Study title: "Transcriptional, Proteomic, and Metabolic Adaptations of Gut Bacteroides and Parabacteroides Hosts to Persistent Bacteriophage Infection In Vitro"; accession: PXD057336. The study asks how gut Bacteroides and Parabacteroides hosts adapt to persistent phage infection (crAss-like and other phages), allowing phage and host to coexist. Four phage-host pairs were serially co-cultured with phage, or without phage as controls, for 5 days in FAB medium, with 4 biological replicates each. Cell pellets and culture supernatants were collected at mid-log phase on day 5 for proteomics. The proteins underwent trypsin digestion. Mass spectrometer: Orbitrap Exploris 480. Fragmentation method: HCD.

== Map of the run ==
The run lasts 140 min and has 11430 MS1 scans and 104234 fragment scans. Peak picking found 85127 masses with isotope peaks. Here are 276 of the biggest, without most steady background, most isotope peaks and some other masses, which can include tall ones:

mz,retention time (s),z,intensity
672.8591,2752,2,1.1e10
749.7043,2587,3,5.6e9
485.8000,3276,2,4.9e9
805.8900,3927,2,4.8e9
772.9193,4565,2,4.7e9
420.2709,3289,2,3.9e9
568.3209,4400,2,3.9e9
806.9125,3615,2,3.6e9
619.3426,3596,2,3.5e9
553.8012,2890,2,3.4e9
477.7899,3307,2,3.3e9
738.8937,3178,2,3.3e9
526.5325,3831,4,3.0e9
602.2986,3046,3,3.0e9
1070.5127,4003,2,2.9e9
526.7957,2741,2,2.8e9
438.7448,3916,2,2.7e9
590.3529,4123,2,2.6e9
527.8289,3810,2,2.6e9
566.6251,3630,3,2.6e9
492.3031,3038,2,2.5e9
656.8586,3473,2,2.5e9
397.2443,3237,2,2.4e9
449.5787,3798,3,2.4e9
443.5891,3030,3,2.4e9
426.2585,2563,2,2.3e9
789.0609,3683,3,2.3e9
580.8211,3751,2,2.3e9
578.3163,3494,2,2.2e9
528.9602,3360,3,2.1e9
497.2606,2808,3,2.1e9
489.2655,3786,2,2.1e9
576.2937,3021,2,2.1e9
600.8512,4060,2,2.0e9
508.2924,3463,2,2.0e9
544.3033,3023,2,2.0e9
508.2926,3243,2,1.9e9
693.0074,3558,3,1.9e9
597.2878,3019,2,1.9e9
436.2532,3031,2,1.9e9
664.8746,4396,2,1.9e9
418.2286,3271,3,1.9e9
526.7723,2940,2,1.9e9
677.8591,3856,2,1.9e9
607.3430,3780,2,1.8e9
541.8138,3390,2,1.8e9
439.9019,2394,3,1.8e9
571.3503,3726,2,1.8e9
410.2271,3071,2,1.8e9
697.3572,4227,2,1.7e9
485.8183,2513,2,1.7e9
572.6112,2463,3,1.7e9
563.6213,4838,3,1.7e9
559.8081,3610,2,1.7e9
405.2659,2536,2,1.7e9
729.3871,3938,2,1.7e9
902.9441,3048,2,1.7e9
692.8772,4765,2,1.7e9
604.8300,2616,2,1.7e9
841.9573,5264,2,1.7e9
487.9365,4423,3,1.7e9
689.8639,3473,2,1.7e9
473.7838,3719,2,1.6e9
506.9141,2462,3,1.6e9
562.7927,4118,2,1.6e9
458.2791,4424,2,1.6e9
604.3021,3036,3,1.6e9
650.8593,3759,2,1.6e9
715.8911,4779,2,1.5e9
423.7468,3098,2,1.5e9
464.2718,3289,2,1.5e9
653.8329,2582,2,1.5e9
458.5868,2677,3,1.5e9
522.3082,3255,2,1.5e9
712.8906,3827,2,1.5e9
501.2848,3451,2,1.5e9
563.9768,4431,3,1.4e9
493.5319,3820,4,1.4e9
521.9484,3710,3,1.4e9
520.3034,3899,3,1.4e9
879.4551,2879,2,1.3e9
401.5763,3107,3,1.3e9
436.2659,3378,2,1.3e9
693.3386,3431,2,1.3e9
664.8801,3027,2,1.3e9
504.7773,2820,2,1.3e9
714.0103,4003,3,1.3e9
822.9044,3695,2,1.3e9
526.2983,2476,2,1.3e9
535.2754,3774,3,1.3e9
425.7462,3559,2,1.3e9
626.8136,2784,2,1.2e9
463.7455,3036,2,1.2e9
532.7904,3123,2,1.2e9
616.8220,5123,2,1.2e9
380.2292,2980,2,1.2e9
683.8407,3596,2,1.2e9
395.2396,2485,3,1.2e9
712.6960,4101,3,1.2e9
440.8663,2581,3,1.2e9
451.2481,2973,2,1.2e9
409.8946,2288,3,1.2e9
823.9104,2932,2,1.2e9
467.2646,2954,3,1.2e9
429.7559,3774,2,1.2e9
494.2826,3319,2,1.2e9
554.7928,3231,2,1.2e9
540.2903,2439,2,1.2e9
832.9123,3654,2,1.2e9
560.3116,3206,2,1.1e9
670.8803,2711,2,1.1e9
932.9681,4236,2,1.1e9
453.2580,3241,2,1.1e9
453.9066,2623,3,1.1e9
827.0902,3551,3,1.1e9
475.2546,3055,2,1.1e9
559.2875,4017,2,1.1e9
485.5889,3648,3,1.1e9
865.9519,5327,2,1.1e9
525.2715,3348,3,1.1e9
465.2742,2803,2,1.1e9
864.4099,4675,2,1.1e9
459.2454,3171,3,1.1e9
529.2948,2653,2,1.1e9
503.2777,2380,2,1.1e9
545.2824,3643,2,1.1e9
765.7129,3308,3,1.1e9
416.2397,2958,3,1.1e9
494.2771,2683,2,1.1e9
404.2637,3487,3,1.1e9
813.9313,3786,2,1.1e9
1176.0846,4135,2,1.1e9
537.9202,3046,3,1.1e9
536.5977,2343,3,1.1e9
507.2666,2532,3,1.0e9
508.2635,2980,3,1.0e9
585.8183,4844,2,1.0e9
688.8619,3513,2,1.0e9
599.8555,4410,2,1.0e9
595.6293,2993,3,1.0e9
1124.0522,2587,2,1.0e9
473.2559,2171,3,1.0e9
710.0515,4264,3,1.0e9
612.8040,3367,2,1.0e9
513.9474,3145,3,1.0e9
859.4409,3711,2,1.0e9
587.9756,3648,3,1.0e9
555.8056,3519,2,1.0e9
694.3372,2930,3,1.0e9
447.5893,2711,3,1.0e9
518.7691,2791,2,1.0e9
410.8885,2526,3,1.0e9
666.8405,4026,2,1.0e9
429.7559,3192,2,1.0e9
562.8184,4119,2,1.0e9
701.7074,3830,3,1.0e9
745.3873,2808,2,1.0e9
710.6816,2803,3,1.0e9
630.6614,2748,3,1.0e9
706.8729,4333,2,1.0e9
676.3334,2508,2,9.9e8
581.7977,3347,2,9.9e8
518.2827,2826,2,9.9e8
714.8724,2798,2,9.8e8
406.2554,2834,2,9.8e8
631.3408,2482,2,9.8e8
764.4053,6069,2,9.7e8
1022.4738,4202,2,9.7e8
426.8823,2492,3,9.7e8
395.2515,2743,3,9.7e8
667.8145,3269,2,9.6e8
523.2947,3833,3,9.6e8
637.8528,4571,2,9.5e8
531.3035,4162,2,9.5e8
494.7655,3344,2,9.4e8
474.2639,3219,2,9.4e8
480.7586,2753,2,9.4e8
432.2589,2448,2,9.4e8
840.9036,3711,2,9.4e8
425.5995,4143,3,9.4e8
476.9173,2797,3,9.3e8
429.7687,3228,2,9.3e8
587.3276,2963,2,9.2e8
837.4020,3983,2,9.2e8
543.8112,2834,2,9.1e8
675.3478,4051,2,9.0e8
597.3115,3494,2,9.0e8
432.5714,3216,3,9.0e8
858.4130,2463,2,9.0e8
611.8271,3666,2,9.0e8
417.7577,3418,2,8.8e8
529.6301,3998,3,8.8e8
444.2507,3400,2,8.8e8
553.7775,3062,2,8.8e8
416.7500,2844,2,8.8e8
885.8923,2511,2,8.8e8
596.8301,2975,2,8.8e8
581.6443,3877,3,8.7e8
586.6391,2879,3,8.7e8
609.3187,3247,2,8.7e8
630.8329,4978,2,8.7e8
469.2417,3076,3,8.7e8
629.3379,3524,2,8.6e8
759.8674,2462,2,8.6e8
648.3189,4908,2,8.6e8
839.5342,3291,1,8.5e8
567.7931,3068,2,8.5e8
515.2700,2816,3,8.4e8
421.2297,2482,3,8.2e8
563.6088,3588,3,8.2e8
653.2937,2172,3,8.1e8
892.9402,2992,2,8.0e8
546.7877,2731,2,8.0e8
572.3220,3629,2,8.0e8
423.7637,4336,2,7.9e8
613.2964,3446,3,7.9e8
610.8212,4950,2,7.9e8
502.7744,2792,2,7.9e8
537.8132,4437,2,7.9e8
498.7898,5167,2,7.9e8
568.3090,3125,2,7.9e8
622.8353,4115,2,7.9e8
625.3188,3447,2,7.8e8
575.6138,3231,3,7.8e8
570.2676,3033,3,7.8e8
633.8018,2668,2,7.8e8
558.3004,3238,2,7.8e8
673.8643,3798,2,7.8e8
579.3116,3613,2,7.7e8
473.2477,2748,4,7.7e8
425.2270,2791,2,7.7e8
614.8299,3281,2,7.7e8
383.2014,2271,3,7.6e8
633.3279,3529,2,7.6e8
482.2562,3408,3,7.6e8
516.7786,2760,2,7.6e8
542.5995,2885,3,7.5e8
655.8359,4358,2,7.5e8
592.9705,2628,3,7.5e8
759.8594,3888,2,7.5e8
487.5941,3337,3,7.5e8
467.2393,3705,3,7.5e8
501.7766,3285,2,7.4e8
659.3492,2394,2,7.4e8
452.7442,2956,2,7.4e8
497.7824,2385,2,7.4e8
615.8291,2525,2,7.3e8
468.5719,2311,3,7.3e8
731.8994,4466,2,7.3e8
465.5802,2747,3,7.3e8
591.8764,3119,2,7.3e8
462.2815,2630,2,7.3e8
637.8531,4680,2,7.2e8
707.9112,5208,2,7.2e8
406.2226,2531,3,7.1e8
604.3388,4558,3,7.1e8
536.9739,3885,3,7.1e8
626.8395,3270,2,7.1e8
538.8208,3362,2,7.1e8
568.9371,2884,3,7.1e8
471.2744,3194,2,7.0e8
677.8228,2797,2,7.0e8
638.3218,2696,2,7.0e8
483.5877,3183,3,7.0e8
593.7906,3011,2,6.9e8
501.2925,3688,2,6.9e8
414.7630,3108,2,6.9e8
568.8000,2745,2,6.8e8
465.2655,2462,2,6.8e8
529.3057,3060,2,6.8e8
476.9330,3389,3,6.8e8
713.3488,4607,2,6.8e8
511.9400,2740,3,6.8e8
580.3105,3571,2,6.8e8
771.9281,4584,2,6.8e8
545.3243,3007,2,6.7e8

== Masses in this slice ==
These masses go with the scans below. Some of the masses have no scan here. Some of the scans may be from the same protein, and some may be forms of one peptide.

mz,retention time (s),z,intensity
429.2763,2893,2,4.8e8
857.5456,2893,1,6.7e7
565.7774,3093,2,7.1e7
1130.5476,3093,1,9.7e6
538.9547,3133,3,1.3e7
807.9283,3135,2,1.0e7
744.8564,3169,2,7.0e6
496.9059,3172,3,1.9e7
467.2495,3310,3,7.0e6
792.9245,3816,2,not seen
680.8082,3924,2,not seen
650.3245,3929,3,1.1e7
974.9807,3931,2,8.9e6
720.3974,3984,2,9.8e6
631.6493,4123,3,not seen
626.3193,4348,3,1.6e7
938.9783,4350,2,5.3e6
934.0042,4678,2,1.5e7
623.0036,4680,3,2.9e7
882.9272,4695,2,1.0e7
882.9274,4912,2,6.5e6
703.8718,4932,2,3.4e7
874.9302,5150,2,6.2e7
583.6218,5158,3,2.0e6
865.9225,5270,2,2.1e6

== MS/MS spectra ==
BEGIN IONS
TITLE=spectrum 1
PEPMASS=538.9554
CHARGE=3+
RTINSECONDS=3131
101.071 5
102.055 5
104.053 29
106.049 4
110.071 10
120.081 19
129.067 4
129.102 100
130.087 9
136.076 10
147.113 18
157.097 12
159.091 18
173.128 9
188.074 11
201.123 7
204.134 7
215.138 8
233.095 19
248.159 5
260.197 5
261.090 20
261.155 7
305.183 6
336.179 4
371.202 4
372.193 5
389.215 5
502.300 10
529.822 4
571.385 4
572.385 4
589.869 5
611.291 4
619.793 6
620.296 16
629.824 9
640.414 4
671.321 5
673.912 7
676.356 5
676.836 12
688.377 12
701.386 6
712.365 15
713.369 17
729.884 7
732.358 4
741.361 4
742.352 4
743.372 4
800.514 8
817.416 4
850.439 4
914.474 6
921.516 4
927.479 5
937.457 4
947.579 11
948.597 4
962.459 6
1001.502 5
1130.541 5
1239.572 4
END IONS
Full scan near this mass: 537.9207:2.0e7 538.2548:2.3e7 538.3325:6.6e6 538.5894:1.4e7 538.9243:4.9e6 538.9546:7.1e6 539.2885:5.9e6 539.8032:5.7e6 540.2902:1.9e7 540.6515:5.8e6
Peak labels:
  101.071 Q immonium
  102.055 E immonium
  129.102 a(2)
  130.087 y(1)-NH3
  147.113 y(1)
  157.097 b(2)
  159.091 W immonium
  173.128 int. VT-CO
  201.123 int. VT
  261.155 y(2)
  336.179 y(5)-NH3(2+)
  371.202 y(3)-H2O
  372.193 y(3)-NH3
  389.215 y(3)
  502.300 y(4)
  629.824 y(10)(2+)
  688.377 y(5)
  701.386 b(7)
  729.884 y(12)(2+)
  817.416 y(6)
  914.474 y(7)
  927.479 b(9)
  1001.502 y(8)
  1130.541 y(9)
Top hit: GVTVKESPEWLQNK 99%

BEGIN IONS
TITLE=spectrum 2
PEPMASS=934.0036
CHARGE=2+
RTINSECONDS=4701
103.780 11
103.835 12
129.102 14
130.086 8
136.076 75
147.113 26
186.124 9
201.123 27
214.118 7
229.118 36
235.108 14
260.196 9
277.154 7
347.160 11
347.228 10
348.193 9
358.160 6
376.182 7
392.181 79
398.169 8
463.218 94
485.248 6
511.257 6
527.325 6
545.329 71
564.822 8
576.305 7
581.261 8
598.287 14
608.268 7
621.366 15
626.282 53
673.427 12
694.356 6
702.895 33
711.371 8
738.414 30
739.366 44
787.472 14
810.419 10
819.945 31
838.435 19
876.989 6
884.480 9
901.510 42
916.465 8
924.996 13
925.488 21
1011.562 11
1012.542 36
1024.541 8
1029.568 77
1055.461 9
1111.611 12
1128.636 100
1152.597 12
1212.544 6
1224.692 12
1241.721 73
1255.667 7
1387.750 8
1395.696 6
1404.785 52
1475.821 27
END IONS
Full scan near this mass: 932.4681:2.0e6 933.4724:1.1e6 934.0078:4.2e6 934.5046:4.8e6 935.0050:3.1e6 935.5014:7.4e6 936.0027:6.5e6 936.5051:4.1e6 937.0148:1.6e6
Peak labels:
  129.102 y(1)-H2O
  130.086 y(1)-NH3
  136.076 Y immonium
  147.113 y(1)
  201.123 a(2)
  229.118 b(2)
  235.108 int. YA
  260.196 y(2)
  277.154 int. LY
  347.228 y(3)
  348.193 int. LYA
  392.181 b(3)
  398.169 int. YAY
  463.218 b(4)
  485.248 int. QNNK
  511.257 int. LYAY
  545.329 y(5)
  564.822 y(10)(2+)
  598.287 a(5)
  608.268 b(5)-H2O
  621.366 y(11)(2+)
  626.282 b(5)
  673.427 y(6)
  702.895 y(12)(2+)
  711.371 a(6)
  738.414 y(13)(2+)
  739.366 b(6)
  787.472 y(7)
  819.945 y(14)(2+)
  838.435 b(7)
  884.480 y(8)-NH3
  901.510 y(8)
  924.996 parent-H2O(2+)
  925.488 parent-NH3(2+)
  1011.562 y(9)-H2O
  1012.542 y(9)-NH3
  1029.568 y(9)
  1111.611 y(10)-NH3
  1128.636 y(10)
  1224.692 y(11)-NH3
  1241.721 y(11)
  1387.750 y(12)-NH3
  1404.785 y(12)
  1475.821 y(13)
Top hit: DLYAYLVQNNKPTSLK 99%

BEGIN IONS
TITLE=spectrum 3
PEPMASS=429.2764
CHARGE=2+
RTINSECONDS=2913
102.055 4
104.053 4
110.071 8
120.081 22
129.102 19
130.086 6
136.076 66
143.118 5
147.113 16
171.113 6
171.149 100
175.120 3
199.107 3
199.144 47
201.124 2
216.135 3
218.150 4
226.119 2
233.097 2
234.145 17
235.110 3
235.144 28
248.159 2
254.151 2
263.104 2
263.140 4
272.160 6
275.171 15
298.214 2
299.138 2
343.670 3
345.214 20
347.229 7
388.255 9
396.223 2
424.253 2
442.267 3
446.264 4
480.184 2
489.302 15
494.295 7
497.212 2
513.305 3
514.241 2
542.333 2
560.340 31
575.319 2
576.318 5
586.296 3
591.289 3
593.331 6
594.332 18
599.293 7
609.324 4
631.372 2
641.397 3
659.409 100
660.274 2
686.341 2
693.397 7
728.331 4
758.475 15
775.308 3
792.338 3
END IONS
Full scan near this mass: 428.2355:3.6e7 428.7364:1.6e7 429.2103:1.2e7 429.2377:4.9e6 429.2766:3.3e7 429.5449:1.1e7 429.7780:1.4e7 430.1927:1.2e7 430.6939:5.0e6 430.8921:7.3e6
Peak labels:
  129.102 y(1)-H2O
  130.086 y(1)-NH3
  143.118 int. VA-CO
  147.113 y(1)
  171.113 int. VA
  171.149 a(2)
  199.144 b(2)
  201.124 y(2)-NH3
  218.150 y(2)
  272.160 y(6)-NH3(2+)
  275.171 y(3)
  298.214 b(3)
  388.255 y(4)
  489.302 y(5)
  542.333 y(6)-H2O
  560.340 y(6)
  641.397 y(7)-H2O
  659.409 y(7)
  758.475 y(8)
Top hit: VVVATLGAK 99%

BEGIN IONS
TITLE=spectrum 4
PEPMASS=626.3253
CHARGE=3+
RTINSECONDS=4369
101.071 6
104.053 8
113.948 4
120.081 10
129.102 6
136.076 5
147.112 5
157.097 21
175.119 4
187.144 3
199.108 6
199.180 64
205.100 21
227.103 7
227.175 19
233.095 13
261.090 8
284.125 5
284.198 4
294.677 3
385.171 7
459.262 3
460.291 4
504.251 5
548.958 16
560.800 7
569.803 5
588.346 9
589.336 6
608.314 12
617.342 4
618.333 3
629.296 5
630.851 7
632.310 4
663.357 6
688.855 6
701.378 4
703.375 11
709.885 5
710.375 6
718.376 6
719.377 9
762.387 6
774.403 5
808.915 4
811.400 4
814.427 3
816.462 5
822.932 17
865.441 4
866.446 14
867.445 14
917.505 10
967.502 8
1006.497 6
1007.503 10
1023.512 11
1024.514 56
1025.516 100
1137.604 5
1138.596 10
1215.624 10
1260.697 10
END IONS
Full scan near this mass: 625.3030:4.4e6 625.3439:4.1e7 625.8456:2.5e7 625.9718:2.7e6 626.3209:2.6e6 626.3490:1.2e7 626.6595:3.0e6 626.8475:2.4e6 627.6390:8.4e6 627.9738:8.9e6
Peak labels:
  104.053 M immonium
  120.081 F immonium
  129.102 y(1)-H2O
  147.112 y(1)
  205.100 a(2)
  233.095 b(2)
  284.125 int. PEG
  294.677 y(5)(2+)
  385.171 int. PEGT
  459.262 y(8)(2+)
  548.958 y(15)(3+)
  588.346 y(5)
  629.296 int. PEGTPF
  630.851 y(11)(2+)
  701.378 y(13)-NH3(2+)
  703.375 y(6)
  709.885 y(13)(2+)
  774.403 y(14)(2+)
  814.427 y(15)-NH3(2+)
  816.462 y(7)
  822.932 y(15)(2+)
  917.505 y(8)
  1260.697 y(11)
Top hit: TMPEGTPFVTLDGVERK 90%
Apparently also in the isolation window: IIGTFEEITAR (2+), giving y(1) 175.119, b(2) 227.175, b(3) 284.198, y(4) 460.291, y(6) 718.376, y(7) 865.441, y(9) 1023.512

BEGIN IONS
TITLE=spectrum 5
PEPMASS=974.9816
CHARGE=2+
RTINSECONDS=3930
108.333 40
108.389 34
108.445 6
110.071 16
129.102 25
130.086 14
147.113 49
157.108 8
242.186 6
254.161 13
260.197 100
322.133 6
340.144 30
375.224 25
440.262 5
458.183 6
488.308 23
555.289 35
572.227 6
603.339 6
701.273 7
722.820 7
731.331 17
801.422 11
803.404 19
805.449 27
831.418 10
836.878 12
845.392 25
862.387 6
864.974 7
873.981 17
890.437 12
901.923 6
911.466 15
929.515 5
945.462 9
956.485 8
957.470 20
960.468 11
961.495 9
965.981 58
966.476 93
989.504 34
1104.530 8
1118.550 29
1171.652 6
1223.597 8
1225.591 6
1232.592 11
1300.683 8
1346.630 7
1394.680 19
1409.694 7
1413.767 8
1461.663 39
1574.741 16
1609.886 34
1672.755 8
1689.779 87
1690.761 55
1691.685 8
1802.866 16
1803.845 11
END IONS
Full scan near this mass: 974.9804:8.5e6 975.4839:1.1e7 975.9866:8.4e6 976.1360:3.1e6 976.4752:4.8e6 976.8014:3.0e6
Peak labels:
  129.102 y(1)-H2O
  130.086 y(1)-NH3
  147.113 y(1)
  242.186 y(2)-H2O
  254.161 b(2)
  260.197 y(2)
  375.224 y(3)
  440.262 b(4)
  488.308 y(4)
  555.289 b(5)
  603.339 y(5)
  722.820 b(13)-NH3(2+)
  731.331 b(13)(2+)
  803.404 b(7)
  831.418 y(7)
  836.878 b(15)-NH3(2+)
  845.392 b(15)(2+)
  890.437 b(8)
  901.923 b(16)(2+)
  960.468 y(8)
  965.981 parent-H2O(2+)
  966.476 parent-NH3(2+)
  989.504 b(9)
  1118.550 b(10)
  1232.592 b(11)
  1346.630 b(12)
  1394.680 y(12)
  1461.663 b(13)
  1574.741 b(14)
  1672.755 b(15)-NH3
  1689.779 b(15)
  1802.866 b(16)
Top hit: RPSVDTFSVENNDLDIK 99%
Apparently also in the isolation window: AMHPVLEELKGQIGEAAR (2+), giving b(3) 340.144, y(8) 801.422, y(9) 929.515, y(12) 1300.683, y(13) 1413.767, y(15) 1609.886

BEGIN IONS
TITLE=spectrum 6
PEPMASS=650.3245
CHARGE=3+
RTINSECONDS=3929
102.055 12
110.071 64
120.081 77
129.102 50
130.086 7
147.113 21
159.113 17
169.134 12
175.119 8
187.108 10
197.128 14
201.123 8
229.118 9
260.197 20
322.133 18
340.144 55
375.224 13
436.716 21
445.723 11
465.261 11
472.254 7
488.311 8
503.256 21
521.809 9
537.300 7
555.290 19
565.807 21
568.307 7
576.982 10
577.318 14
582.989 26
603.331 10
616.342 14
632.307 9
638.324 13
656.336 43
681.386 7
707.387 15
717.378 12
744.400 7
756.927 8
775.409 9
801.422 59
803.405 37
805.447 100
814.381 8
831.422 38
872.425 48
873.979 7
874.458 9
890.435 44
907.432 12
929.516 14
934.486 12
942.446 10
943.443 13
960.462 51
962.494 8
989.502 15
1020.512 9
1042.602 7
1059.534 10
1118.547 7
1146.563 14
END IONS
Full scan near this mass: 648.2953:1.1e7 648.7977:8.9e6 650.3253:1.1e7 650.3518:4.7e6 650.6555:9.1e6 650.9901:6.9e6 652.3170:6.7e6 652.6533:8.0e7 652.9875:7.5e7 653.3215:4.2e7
Same neutral mass as scan 5, at another charge and at about the same time. Recurring here: scan 5's b(10), y(1), y(2), y(3), y(4), y(5), y(7) and y(8).
Peak labels:
  102.055 E immonium
  120.081 F immonium
  129.102 y(1)-H2O
  130.086 y(1)-NH3
  147.113 y(1)
  159.113 int. SV-CO
  187.108 int. SV
  201.123 int. VE-CO
  229.118 int. VE
  260.197 y(2)
  375.224 y(3)
  436.716 b(8)-H2O(2+)
  445.723 b(8)(2+)
  488.311 y(4)
  555.290 b(5)
  603.331 y(5)
  638.324 b(6)-H2O
  656.336 b(6)
  717.378 y(6)
  775.409 a(7)
  803.405 b(7)
  831.422 y(7)
  872.425 b(8)-H2O
  890.435 b(8)
  942.446 y(8)-H2O
  943.443 y(8)-NH3
  960.462 y(8)
  989.502 b(9)
  1059.534 y(9)
  1118.547 b(10)
  1146.563 y(10)
Top hit: RPSVDTFSVENNDLDIK 99%
Apparently also in the isolation window: AMHPVLEELKGQIGEAAR (3+), giving y(1) 175.119, b(3) 340.144, y(5) 503.256, y(6) 616.342, y(7) 744.400, y(8) 801.422, b(8) 907.432, y(9) 929.516, b(9) 1020.512, y(10) 1042.602

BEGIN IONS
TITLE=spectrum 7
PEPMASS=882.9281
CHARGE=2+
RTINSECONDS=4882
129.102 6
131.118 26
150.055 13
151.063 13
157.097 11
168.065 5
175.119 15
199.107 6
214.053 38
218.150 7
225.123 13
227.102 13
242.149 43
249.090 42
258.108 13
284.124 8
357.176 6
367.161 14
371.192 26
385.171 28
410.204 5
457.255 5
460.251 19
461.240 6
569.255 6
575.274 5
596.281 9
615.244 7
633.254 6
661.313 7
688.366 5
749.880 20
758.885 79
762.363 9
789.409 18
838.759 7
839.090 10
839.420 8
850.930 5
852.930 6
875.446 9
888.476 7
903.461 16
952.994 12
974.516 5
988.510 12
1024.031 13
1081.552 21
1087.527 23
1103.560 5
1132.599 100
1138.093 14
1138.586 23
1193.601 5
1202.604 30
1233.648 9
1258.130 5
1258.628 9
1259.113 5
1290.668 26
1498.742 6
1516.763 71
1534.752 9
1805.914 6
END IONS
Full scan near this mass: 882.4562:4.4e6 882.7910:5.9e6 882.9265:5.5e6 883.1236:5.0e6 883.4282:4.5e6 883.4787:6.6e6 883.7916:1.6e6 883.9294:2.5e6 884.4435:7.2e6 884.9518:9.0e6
Peak labels:
  129.102 int. GV-CO
  157.097 int. GV
  175.119 y(1)
  199.107 int. TP
  227.102 int. PE
  249.090 b(2)
  284.124 int. PEG
  385.171 int. PEGT
  460.251 y(4)
  569.255 b(6)-CH4SO
  575.274 y(5)
  615.244 b(6)-H2O
  633.254 b(6)
  688.366 y(6)
  749.880 y(14)-H2O(2+)
  758.885 y(14)(2+)
  789.409 y(7)
  850.930 parent-CH4SO(2+)
  888.476 y(8)
  1132.599 y(10)
  1233.648 y(11)
  1290.668 y(12)
  1498.742 y(14)-H2O
  1516.763 y(14)
Top hit: TM(ox)PEGTPFVTLDGVER 99%
Apparently also in the isolation window: IQELDAAVTGLSTDKEVLTAENEAK (3+), giving y(2) 218.150, b(2) 242.149, b(3) 371.192, y(6) 661.313, y(7) 762.363, y(8) 875.446, y(9) 974.516, y(10) 1103.560, y(14) 1534.752, y(17) 1805.914

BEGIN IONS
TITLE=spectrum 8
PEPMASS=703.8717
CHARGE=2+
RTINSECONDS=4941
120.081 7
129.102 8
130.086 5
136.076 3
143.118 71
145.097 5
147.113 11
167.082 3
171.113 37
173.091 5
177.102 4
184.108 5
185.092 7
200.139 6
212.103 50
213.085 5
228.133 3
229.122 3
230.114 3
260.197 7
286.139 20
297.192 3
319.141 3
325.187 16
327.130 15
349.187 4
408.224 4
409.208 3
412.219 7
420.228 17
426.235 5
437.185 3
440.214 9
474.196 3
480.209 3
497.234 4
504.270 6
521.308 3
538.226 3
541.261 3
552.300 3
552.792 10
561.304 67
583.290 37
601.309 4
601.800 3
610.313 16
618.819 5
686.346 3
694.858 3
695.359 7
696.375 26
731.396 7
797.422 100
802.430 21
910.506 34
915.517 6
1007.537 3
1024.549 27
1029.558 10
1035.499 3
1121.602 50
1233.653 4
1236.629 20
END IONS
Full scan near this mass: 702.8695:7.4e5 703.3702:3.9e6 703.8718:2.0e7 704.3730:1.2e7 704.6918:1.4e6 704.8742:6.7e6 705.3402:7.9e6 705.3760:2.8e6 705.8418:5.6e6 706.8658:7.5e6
Peak labels:
  129.102 y(1)-H2O
  130.086 y(1)-NH3
  136.076 Y immonium
  143.118 a(2)
  147.113 y(1)
  171.113 b(2)
  184.108 int. PN-CO
  200.139 int. NI-CO
  212.103 int. PN
  228.133 int. NI
  260.197 y(2)
  286.139 b(3)
  325.187 int. PNI
  327.130 int. DPN
  420.228 y(3)
  426.235 int. PNIT
  437.185 int. IYC(cam)
  440.214 int. IDPN
  480.209 b(5)-NH3
  497.234 b(5)
  504.270 y(8)-NH3(2+)
  552.300 y(9)-H2O(2+)
  552.792 y(9)-NH3(2+)
  561.304 y(9)(2+)
  583.290 y(4)
  618.819 y(10)(2+)
  695.359 parent-NH3(2+)
  696.375 y(5)
  797.422 y(6)
  910.506 y(7)
  1024.549 y(8)
  1121.602 y(9)
  1236.629 y(10)
Top hit: GIDPNITIYC(cam)LK 99%
Apparently also in the isolation window: ATGFNIANIDLEK (2+), giving b(2) 173.091, b(3) 230.114, y(6) 731.396, y(7) 802.430, y(8) 915.517, y(9) 1029.558, y(11) 1233.653

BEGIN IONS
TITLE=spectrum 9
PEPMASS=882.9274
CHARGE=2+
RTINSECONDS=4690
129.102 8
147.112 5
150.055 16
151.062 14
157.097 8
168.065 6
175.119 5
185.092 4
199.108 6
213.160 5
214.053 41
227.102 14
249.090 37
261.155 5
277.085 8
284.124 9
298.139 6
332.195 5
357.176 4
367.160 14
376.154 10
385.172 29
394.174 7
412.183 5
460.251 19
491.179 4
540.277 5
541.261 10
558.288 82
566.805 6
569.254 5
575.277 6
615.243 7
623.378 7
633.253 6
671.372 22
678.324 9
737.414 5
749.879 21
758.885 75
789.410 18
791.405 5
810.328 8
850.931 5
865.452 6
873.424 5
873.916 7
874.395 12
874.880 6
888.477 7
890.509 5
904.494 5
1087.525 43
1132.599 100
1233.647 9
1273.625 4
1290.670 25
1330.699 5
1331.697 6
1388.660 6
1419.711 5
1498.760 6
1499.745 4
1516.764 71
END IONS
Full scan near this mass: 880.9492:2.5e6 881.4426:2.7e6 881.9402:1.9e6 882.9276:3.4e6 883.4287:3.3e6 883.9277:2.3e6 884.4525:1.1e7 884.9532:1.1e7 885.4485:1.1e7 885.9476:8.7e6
Same precursor as scan 7, but 3 min earlier. The peaks in common include scan 7's y(5), y(7), y(8), y(10), y(11), y(12), y(14) and y(14)(2+).
Peak labels:
  129.102 int. GV-CO
  157.097 int. GV
  175.119 y(1)
  185.092 b(2)-CH4SO
  199.108 int. TP
  227.102 int. PE
  249.090 b(2)
  284.124 int. PEG
  385.172 int. PEGT
  460.251 y(4)
  558.288 y(10)-NH3(2+)
  566.805 y(10)(2+)
  569.254 b(6)-CH4SO
  575.277 y(5)
  615.243 b(6)-H2O
  633.253 b(6)
  749.879 y(14)-H2O(2+)
  758.885 y(14)(2+)
  789.410 y(7)
  850.931 parent-CH4SO(2+)
  873.916 parent-H2O(2+)
  888.477 y(8)
  1132.599 y(10)
  1233.647 y(11)
  1290.670 y(12)
  1419.711 y(13)
  1498.760 y(14)-H2O
  1499.745 y(14)-NH3
  1516.764 y(14)
Top hit: TM(ox)PEGTPFVTLDGVER 99%

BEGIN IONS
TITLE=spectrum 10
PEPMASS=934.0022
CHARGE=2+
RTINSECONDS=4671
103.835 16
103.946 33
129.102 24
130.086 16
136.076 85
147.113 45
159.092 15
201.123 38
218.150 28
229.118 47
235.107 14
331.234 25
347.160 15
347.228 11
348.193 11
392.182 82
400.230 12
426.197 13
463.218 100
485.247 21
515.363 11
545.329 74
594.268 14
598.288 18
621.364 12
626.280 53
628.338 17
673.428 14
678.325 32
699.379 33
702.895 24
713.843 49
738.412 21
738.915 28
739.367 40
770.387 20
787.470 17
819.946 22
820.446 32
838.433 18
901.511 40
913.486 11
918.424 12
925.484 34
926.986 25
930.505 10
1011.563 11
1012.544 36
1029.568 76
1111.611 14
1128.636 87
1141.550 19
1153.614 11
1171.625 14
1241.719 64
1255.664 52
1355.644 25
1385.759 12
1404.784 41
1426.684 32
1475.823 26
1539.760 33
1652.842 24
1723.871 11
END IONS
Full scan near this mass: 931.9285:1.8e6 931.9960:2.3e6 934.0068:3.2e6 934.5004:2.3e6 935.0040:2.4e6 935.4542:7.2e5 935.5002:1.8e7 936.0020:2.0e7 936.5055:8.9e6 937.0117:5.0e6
The same precursor as scan 2 and at about the same time. Recurring here: that scan's y(10), y(11), y(11)(2+), y(12), y(12)(2+), y(13), y(13)(2+) and y(14)(2+).
Peak labels:
  129.102 y(1)-H2O
  130.086 y(1)-NH3
  136.076 Y immonium
  147.113 y(1)
  201.123 a(2)
  229.118 b(2)
  235.107 int. YA
  347.228 y(3)
  348.193 int. LYA
  392.182 b(3)
  463.218 b(4)
  485.247 int. QNNK
  545.329 y(5)
  598.288 a(5)
  621.364 y(11)(2+)
  626.280 b(5)
  673.428 y(6)
  702.895 y(12)(2+)
  738.412 y(13)(2+)
  738.915 y(13)(2+) iso1
  739.367 b(6)
  787.470 y(7)
  819.946 y(14)(2+)
  820.446 y(14)(2+) iso1
  838.433 b(7)
  901.511 y(8)
  925.484 parent-NH3(2+)
  1011.563 y(9)-H2O
  1012.544 y(9)-NH3
  1029.568 y(9)
  1111.611 y(10)-NH3
  1128.636 y(10)
  1241.719 y(11)
  1404.784 y(12)
  1475.823 y(13)
Top hit: DLYAYLVQNNKPTSLK 99%

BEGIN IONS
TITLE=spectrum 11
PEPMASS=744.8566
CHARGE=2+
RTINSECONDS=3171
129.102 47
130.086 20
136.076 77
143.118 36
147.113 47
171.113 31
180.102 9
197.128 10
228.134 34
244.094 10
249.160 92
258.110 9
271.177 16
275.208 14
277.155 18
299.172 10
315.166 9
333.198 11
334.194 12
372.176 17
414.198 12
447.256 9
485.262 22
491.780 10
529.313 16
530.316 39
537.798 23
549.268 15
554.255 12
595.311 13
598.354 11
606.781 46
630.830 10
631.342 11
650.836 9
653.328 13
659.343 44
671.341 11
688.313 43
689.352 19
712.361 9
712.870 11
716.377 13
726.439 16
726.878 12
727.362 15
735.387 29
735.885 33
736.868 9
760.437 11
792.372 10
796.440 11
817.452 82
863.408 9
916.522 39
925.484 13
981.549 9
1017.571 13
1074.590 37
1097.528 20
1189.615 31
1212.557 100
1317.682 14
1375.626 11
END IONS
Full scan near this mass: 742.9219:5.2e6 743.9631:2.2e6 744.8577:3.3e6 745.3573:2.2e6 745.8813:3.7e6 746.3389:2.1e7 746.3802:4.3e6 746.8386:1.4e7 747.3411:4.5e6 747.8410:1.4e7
Peak labels:
  129.102 y(1)-H2O
  130.086 y(1)-NH3
  136.076 Y immonium
  147.113 y(1)
  249.160 a(2)
  275.208 y(2)
  277.155 b(2)
  549.268 y(9)(2+)
  606.781 y(10)(2+)
  688.313 y(11)(2+)
  796.440 y(6)
  925.484 y(7)
  1097.528 y(9)
  1212.557 y(10)
  1375.626 y(11)
Top hit: LYDGDEC(cam)FTIKK 99%

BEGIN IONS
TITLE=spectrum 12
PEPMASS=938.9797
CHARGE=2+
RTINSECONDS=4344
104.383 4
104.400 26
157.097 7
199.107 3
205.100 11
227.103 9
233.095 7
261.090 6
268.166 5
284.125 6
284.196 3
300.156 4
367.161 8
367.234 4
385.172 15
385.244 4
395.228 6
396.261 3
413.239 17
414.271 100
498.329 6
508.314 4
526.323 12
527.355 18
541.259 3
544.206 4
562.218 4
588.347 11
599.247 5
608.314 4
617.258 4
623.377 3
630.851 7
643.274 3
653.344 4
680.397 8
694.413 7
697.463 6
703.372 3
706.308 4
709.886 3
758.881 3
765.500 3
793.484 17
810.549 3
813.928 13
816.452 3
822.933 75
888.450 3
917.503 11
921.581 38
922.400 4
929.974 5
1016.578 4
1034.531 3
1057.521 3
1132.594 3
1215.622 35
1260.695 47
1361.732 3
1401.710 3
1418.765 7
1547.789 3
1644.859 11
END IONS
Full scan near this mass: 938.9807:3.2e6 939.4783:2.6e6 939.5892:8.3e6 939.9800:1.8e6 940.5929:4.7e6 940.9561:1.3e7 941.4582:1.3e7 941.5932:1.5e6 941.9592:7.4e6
The same neutral mass as scan 4, in a different charge state and at about the same time. Shared peaks include scan 4's y(5), y(6), y(7), y(8), y(11), y(11)(2+), y(13)(2+) and y(15)(2+).
Peak labels:
  205.100 a(2)
  233.095 b(2)
  284.125 int. PEG
  385.172 int. PEGT
  588.347 y(5)
  599.247 b(6)-H2O
  617.258 b(6)
  630.851 y(11)(2+)
  703.372 y(6)
  709.886 y(13)(2+)
  813.928 y(15)-H2O(2+)
  816.452 y(7)
  822.933 y(15)(2+)
  888.450 y(16)(2+)
  917.503 y(8)
  929.974 parent-H2O(2+)
  1016.578 y(9)
  1260.695 y(11)
  1361.732 y(12)
  1418.765 y(13)
  1644.859 y(15)
Top hit: TMPEGTPFVTLDGVERK 99%

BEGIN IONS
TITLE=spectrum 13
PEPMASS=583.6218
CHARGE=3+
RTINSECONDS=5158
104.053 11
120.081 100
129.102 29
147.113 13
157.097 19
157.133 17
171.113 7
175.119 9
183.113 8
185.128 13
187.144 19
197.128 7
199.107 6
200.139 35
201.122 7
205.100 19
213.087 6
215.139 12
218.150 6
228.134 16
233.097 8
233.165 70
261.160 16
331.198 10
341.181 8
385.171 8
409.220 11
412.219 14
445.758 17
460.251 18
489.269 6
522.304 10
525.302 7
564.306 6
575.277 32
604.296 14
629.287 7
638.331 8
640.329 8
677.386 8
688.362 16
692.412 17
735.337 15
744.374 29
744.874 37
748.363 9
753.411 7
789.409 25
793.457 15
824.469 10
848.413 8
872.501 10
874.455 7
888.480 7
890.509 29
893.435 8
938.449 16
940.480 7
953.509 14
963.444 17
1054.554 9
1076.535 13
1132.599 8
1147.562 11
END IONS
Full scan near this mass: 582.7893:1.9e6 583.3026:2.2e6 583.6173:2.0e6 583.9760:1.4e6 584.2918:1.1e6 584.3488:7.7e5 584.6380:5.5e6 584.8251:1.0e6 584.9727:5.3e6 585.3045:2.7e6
Relative to scan 9, the neutral mass is about 16.00 Da lighter. Recurring here: that scan's y(1), y(4), y(5), y(7), y(8) and y(10). Moved by the same mass: scan 9's b(2) to 233.097.
Peak labels:
  104.053 M immonium
  120.081 F immonium
  175.119 y(1)
  205.100 a(2)
  233.097 b(2)
  385.171 int. PEGT
  460.251 y(4)
  575.277 y(5)
  688.362 y(6)
  789.409 y(7)
  888.480 y(8)
  1132.599 y(10)
Top hit: TMPEGTPFVTLDGVER 99%
Apparently also in the isolation window: FLPDKAIDLMDEAAAK (3+), giving y(1) 147.113, y(2) 218.150, b(2) 261.160, y(5) 489.269, y(6) 604.296, y(7) 735.337, y(8) 848.413, y(9) 963.444, y(10) 1076.535, y(11) 1147.562

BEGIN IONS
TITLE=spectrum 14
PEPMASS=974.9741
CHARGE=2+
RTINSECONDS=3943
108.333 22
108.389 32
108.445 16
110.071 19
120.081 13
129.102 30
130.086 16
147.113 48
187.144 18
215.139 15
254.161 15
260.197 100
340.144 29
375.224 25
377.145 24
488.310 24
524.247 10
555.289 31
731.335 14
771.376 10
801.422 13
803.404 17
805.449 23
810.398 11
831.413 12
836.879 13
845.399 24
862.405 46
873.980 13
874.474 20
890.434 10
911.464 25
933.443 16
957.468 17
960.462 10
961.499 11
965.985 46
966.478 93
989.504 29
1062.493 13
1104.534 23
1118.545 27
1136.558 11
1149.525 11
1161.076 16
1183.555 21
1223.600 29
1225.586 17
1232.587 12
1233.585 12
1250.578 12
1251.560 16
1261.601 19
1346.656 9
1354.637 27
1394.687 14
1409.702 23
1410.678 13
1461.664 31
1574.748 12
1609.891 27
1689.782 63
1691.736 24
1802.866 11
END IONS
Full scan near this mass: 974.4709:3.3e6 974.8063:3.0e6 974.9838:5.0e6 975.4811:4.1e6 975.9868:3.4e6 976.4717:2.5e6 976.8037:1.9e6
The same precursor as scan 5 and at about the same time. Shared peaks include that scan's b(16), y(1), y(2), y(3), y(4), y(7), y(8) and y(12).
Peak labels:
  120.081 F immonium
  129.102 y(1)-H2O
  130.086 y(1)-NH3
  147.113 y(1)
  254.161 b(2)
  260.197 y(2)
  375.224 y(3)
  488.310 y(4)
  555.289 b(5)
  731.335 b(13)(2+)
  803.404 b(7)
  831.413 y(7)
  836.879 b(15)-NH3(2+)
  845.399 b(15)(2+)
  890.434 b(8)
  960.462 y(8)
  965.985 parent-H2O(2+)
  966.478 parent-NH3(2+)
  989.504 b(9)
  1118.545 b(10)
  1232.587 b(11)
  1233.585 b(11) iso1
  1394.687 y(12)
  1461.664 b(13)
  1574.748 b(14)
  1689.782 b(15)
  1802.866 b(16)
Top hit: RPSVDTFSVENNDLDIK 90%

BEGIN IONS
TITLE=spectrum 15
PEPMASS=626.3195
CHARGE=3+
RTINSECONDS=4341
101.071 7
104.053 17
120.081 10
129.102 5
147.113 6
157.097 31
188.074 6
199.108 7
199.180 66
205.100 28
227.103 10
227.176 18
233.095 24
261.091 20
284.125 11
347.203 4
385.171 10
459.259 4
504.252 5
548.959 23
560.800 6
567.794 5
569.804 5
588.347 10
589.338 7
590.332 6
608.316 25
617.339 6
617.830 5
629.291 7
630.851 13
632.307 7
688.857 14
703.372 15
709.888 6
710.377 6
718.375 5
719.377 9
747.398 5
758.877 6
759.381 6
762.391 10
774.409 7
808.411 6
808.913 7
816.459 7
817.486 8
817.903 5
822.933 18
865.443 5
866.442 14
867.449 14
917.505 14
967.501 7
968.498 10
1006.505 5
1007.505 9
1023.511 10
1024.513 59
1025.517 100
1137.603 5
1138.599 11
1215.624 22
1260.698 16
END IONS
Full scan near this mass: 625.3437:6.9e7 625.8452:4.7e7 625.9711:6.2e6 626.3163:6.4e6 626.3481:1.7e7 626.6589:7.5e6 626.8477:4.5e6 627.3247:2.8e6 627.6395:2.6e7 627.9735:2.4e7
Same neutral mass as scan 12, at another charge and at about the same time. Recurring here: that scan's y(5), y(6), y(7), y(8), y(11), y(11)(2+), y(13)(2+) and y(15)(2+).
Peak labels:
  104.053 M immonium
  120.081 F immonium
  129.102 y(1)-H2O
  147.113 y(1)
  205.100 a(2)
  233.095 b(2)
  284.125 int. PEG
  385.171 int. PEGT
  459.259 y(8)(2+)
  548.959 y(15)(3+)
  588.347 y(5)
  629.291 int. PEGTPF
  630.851 y(11)(2+)
  703.372 y(6)
  709.888 y(13)(2+)
  774.409 y(14)(2+)
  816.459 y(7)
  822.933 y(15)(2+)
  917.505 y(8)
  1260.698 y(11)
Top hit: TMPEGTPFVTLDGVERK 99%
Apparently also in the isolation window: IIGTFEEITAR (2+), giving b(2) 227.176, y(3) 347.203, y(6) 718.375, y(7) 865.443, y(9) 1023.511

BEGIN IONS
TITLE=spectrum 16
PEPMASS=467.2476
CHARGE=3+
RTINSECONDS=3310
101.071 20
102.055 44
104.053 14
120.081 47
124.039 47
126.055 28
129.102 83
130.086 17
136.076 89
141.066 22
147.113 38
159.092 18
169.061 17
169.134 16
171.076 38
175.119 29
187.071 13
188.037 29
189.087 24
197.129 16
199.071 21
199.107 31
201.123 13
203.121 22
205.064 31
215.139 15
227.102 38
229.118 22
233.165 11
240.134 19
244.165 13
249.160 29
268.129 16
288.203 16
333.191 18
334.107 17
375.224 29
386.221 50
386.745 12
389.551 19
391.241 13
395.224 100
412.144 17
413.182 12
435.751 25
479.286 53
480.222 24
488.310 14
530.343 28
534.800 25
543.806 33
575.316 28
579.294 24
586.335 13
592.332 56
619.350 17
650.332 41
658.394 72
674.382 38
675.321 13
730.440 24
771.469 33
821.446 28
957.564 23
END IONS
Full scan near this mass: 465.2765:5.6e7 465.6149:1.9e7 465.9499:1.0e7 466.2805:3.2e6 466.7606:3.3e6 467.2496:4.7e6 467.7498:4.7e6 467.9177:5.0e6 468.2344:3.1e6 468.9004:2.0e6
Peak labels:
  101.071 Q immonium
  102.055 a(1)
  159.092 W immonium
  175.119 y(1)
  189.087 a(2)
  199.071 b(2)-H2O
  288.203 y(2)
  395.224 y(9)(3+)
  413.182 int. PEW
  479.286 y(7)(2+)
  530.343 y(4)
  534.800 y(8)-H2O(2+)
  543.806 y(8)(2+)
  592.332 y(9)(2+)
  658.394 y(5)
  957.564 y(7)
Top hit: ESPEWLQNKLR 99%

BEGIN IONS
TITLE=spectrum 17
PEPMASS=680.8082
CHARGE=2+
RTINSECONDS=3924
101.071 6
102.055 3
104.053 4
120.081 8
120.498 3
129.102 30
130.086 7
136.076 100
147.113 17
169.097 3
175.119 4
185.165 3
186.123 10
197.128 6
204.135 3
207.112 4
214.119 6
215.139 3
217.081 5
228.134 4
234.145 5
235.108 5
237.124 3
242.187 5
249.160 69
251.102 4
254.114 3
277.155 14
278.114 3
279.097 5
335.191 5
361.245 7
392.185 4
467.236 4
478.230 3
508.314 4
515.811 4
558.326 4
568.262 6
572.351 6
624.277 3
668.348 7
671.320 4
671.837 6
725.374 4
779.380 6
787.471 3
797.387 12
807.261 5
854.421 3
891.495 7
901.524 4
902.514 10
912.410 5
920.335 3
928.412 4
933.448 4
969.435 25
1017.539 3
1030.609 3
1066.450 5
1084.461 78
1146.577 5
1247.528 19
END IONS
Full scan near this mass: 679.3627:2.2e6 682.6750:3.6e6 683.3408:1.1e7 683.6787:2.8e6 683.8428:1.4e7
Compared with scan 11, the neutral mass is about 128.10 Da lighter. Shared peaks include that scan's b(2) and y(1). Moved by the same mass: scan 11's y(6) to 668.348 (y(5) here), y(7) to 797.387 (y(6) here), y(9) to 969.435 (y(8) here), y(10) to 1084.461 (y(9) here), y(11) to 1247.528 (y(10) here).
Peak labels:
  102.055 E immonium
  120.081 F immonium
  129.102 y(1)-H2O
  130.086 y(1)-NH3
  136.076 Y immonium
  147.113 y(1)
  197.128 int. TI-H2O
  215.139 int. TI
  242.187 y(2)-H2O
  249.160 a(2)
  251.102 int. YD-CO
  277.155 b(2)
  279.097 int. YD
  361.245 y(3)
  392.185 b(3)
  508.314 y(4)
  668.348 y(5)
  779.380 y(6)-H2O
  797.387 y(6)
  912.410 y(7)
  969.435 y(8)
  1066.450 y(9)-H2O
  1084.461 y(9)
  1247.528 y(10)
Top hit: LYDGDEC(cam)FTIK 99%

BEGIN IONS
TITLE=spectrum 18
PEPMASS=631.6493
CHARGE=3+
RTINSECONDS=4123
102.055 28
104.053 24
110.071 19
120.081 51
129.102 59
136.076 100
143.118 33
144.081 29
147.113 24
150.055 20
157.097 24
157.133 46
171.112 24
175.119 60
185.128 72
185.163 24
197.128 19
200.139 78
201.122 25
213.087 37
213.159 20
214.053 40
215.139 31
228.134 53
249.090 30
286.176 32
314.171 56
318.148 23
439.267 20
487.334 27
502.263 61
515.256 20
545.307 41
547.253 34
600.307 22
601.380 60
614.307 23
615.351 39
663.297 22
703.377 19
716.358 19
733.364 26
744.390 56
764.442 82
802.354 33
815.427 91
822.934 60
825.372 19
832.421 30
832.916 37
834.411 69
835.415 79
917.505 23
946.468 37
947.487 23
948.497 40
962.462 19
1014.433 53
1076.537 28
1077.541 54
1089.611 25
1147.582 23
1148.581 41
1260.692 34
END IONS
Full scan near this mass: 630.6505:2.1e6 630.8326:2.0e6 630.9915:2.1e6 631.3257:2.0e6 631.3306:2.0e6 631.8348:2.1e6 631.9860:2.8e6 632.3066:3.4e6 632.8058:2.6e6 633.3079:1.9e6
Against scan 4, the neutral mass is about 15.97 Da heavier. Recurring here: scan 4's y(1), y(6), y(8), y(11) and y(15)(2+).
Peak labels:
  102.055 E immonium
  104.053 M immonium
  120.081 F immonium
  129.102 y(1)-H2O
  147.113 y(1)
  249.090 b(2)
  318.148 a(3)
  703.377 y(6)
  822.934 y(15)(2+)
  917.505 y(8)
  1260.692 y(11)
Top hit: TM(ox)PEGTPFVTLDGVERK 90%
Apparently also in the isolation window: GIM(ox)MAELPTER (2+), giving b(2) 171.112, y(1) 175.119, y(4) 502.263, y(5) 615.351, y(6) 744.390, y(7) 815.427, y(8) 946.468

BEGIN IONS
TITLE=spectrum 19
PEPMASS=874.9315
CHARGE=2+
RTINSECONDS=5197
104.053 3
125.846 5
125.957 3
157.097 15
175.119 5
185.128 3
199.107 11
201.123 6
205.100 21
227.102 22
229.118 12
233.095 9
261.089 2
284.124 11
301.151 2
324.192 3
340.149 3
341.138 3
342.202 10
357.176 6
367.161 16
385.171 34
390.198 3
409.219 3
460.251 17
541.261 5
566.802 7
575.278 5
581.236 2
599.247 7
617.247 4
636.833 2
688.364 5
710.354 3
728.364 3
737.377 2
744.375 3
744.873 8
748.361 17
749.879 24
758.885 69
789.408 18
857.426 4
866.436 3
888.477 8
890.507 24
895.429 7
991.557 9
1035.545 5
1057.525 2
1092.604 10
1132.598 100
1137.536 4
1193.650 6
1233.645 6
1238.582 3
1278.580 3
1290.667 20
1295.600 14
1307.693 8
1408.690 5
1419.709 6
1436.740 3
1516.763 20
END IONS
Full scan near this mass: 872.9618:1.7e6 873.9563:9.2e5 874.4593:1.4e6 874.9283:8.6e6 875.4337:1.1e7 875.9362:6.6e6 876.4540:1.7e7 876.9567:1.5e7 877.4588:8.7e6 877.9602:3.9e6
Same neutral mass as scan 13, in a different charge state. Recurring here: that scan's b(2), y(1), y(4), y(5), y(6), y(7), y(8) and y(10).
Peak labels:
  104.053 M immonium
  157.097 int. GV
  175.119 y(1)
  199.107 int. TP
  201.123 int. VT
  205.100 a(2)
  227.102 int. PE
  229.118 int. LD
  233.095 b(2)
  284.124 int. PEG
  385.171 int. PEGT
  460.251 y(4)
  566.802 y(10)(2+)
  575.278 y(5)
  599.247 b(6)-H2O
  636.833 y(12)-H2O(2+)
  688.364 y(6)
  710.354 y(13)(2+)
  749.879 y(14)-H2O(2+)
  758.885 y(14)(2+)
  789.408 y(7)
  888.477 y(8)
  1035.545 y(9)
  1132.598 y(10)
  1233.645 y(11)
  1290.667 y(12)
  1419.709 y(13)
  1516.763 y(14)
Top hit: TMPEGTPFVTLDGVER 99%

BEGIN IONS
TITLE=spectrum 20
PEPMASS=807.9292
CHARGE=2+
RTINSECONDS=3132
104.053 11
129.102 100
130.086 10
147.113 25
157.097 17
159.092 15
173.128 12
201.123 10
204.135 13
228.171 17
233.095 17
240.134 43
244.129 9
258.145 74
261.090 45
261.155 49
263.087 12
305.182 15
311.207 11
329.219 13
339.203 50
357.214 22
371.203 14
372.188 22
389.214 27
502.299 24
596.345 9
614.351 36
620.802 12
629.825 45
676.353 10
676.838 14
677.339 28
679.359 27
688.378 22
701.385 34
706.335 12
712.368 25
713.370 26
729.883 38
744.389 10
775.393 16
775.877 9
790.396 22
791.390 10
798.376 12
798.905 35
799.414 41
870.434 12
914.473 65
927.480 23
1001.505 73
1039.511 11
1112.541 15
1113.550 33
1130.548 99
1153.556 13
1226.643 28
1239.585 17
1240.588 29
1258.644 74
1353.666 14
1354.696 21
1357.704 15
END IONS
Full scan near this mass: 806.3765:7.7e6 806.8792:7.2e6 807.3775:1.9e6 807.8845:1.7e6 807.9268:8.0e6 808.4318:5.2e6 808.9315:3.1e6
The same neutral mass as scan 1, at another charge and at about the same time. The peaks in common include scan 1's y(3), y(4), y(5), y(7), y(8), y(9), y(10)(2+) and y(12)(2+).
Peak labels:
  129.102 a(2)
  130.086 y(1)-NH3
  147.113 y(1)
  157.097 b(2)
  159.092 W immonium
  173.128 int. VT-CO
  201.123 int. VT
  228.171 int. VK
  240.134 b(3)-H2O
  244.129 y(2)-NH3
  258.145 b(3)
  261.155 y(2)
  329.219 a(4)
  339.203 b(4)-H2O
  357.214 b(4)
  371.203 y(3)-H2O
  372.188 y(3)-NH3
  389.214 y(3)
  502.299 y(4)
  596.345 b(6)-H2O
  614.351 b(6)
  629.825 y(10)(2+)
  679.359 y(11)(2+)
  688.378 y(5)
  701.385 b(7)
  729.883 y(12)(2+)
  799.414 parent-NH3(2+)
  914.473 y(7)
  927.480 b(9)
  1001.505 y(8)
  1112.541 y(9)-H2O
  1113.550 b(10)
  1130.548 y(9)
  1226.643 b(11)
  1258.644 y(10)
  1354.696 b(12)
  1357.704 y(11)
Top hit: GVTVKESPEWLQNK 99%

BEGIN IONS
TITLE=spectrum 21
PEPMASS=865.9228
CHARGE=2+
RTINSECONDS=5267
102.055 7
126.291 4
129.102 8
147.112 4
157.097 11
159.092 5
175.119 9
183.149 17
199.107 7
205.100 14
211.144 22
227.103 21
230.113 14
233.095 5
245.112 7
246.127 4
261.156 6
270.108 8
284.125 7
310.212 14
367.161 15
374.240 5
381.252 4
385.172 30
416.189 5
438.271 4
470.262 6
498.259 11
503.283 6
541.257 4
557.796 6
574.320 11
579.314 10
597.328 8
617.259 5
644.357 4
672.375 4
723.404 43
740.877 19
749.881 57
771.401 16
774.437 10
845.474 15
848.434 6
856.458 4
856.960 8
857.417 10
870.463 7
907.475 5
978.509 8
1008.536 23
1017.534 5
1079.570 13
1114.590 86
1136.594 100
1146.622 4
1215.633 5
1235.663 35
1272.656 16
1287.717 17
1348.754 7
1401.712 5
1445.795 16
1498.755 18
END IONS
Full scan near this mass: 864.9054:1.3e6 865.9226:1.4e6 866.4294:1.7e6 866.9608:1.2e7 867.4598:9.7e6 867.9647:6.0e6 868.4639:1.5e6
Peak labels:
  102.055 E immonium
  175.119 y(1)
  205.100 a(2)
  233.095 b(2)
  284.125 int. PEG
  385.172 int. PEGT
  557.796 y(10)(2+)
  617.259 b(6)
  740.877 y(14)-H2O(2+)
  749.881 y(14)(2+)
  771.401 y(7)
  857.417 parent-NH3(2+)
  870.463 y(8)
  1017.534 y(9)
  1114.590 y(10)
  1215.633 y(11)
  1272.656 y(12)
  1401.712 y(13)
  1498.755 y(14)
Top hit: TMPEGTPFVTLD(-h2o)GVER 40% or TMPEGTPFVT(-h2o)LDGVER 25% or TMPEGTPFVTLDGVE(-h2o)R 20%

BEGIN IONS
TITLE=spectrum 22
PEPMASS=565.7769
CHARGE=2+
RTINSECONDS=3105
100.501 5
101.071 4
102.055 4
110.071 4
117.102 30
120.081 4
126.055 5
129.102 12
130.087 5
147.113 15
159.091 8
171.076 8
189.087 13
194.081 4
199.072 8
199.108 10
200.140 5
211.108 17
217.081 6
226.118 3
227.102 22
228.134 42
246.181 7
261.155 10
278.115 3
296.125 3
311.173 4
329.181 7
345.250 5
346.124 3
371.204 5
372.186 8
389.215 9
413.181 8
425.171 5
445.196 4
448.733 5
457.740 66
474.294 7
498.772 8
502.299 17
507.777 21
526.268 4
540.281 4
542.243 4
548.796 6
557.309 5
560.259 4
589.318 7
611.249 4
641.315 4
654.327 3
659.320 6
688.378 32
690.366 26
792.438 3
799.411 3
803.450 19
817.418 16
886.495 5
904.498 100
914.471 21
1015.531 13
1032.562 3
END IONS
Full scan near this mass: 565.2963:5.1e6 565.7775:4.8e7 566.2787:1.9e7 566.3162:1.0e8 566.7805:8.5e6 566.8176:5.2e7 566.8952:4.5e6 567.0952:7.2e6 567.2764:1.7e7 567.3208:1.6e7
Compared with scan 16, the neutral mass is about 269.18 Da lighter. Moved by the same mass, divided by the ion's charge: scan 16's y(4) to 261.155 (y(2) here), y(5) to 389.215 (y(3) here), y(7) to 688.378 (y(5) here), y(9)(2+) to 457.740 (y(7)(2+) here).
Peak labels:
  101.071 Q immonium
  102.055 a(1)
  129.102 y(1)-H2O
  130.087 y(1)-NH3
  147.113 y(1)
  159.091 W immonium
  189.087 a(2)
  199.072 b(2)-H2O
  217.081 b(2)
  261.155 y(2)
  296.125 b(3)-H2O
  371.204 y(3)-H2O
  372.186 y(3)-NH3
  389.215 y(3)
  413.181 int. PEW
  425.171 b(4)-H2O
  448.733 y(7)-H2O(2+)
  457.740 y(7)(2+)
  502.299 y(4)
  526.268 int. PEWL
  611.249 b(5)-H2O
  654.327 int. PEWLQ
  688.378 y(5)
  799.411 y(6)-H2O
  817.418 y(6)
  914.471 y(7)
Top hit: ESPEWLQNK 99%
Apparently also in the isolation window: VQTLTDEVVK (2+), giving b(2) 228.134, y(2) 246.181, b(3) 329.181, y(3) 345.250, y(4) 474.294, y(5) 589.318, y(6) 690.366, y(7) 803.450, y(8) 904.498, y(9) 1032.562

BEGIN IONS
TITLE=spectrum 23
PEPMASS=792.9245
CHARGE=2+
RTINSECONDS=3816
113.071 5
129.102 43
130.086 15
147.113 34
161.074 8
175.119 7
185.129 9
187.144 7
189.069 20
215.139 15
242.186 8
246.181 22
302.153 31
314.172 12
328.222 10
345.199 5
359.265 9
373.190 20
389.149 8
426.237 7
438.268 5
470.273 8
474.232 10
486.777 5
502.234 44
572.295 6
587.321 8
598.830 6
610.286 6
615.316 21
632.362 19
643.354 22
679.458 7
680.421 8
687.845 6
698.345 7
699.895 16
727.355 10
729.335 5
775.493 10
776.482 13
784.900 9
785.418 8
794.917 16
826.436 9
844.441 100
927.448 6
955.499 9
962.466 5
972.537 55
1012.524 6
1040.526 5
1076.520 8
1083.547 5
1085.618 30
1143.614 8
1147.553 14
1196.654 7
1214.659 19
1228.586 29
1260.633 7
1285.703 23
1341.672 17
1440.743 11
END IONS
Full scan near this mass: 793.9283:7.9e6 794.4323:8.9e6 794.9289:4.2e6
Peak labels: none made
Top hit: unknown

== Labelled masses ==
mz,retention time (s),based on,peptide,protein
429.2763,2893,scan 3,VVVATLGAK,pheT
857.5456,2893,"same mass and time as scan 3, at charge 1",VVVATLGAK,pheT
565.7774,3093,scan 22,ESPEWLQNK,pheT
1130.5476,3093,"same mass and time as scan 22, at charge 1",ESPEWLQNK,pheT
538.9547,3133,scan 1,GVTVKESPEWLQNK,pheT
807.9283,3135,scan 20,GVTVKESPEWLQNK,pheT
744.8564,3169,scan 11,LYDGDEC(cam)FTIKK,pheT
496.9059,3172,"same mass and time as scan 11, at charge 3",LYDGDEC(cam)FTIKK,pheT
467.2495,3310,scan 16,ESPEWLQNKLR,pheT
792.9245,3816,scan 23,no label,-
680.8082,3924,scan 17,LYDGDEC(cam)FTIK,pheT
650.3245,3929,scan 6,RPSVDTFSVENNDLDIK,pheT
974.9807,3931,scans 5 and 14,RPSVDTFSVENNDLDIK,pheT
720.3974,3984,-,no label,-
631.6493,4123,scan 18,TM(ox)PEGTPFVTLDGVERK,pheT
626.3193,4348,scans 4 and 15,TMPEGTPFVTLDGVERK,pheT
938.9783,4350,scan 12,TMPEGTPFVTLDGVERK,pheT
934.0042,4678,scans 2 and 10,DLYAYLVQNNKPTSLK,pheT
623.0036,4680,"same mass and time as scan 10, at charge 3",DLYAYLVQNNKPTSLK,pheT
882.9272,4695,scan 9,TM(ox)PEGTPFVTLDGVER,pheT
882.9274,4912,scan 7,TM(ox)PEGTPFVTLDGVER,pheT
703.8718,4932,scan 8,GIDPNITIYC(cam)LK,pheT
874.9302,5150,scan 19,TMPEGTPFVTLDGVER,pheT
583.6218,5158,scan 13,TMPEGTPFVTLDGVER,pheT
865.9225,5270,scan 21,TMPEGTPFVTLD(-h2o)GVER (site uncertain),pheT

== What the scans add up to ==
- Scans 1, 2, 3, 4, 5, 6, 7, 8, 9, 10, 11, 12, 13, 14, 15, 16, 17, 18, 19, 20, 21 and 22: 11 peptides of Phenylalanine--tRNA ligase beta subunit (pheT, A0A6N2S8Z9, Bacteroides intestinalis). These scans cover residues 93-113, 185-217, 236-251, 293-309 and 376-387 of its 820 residues.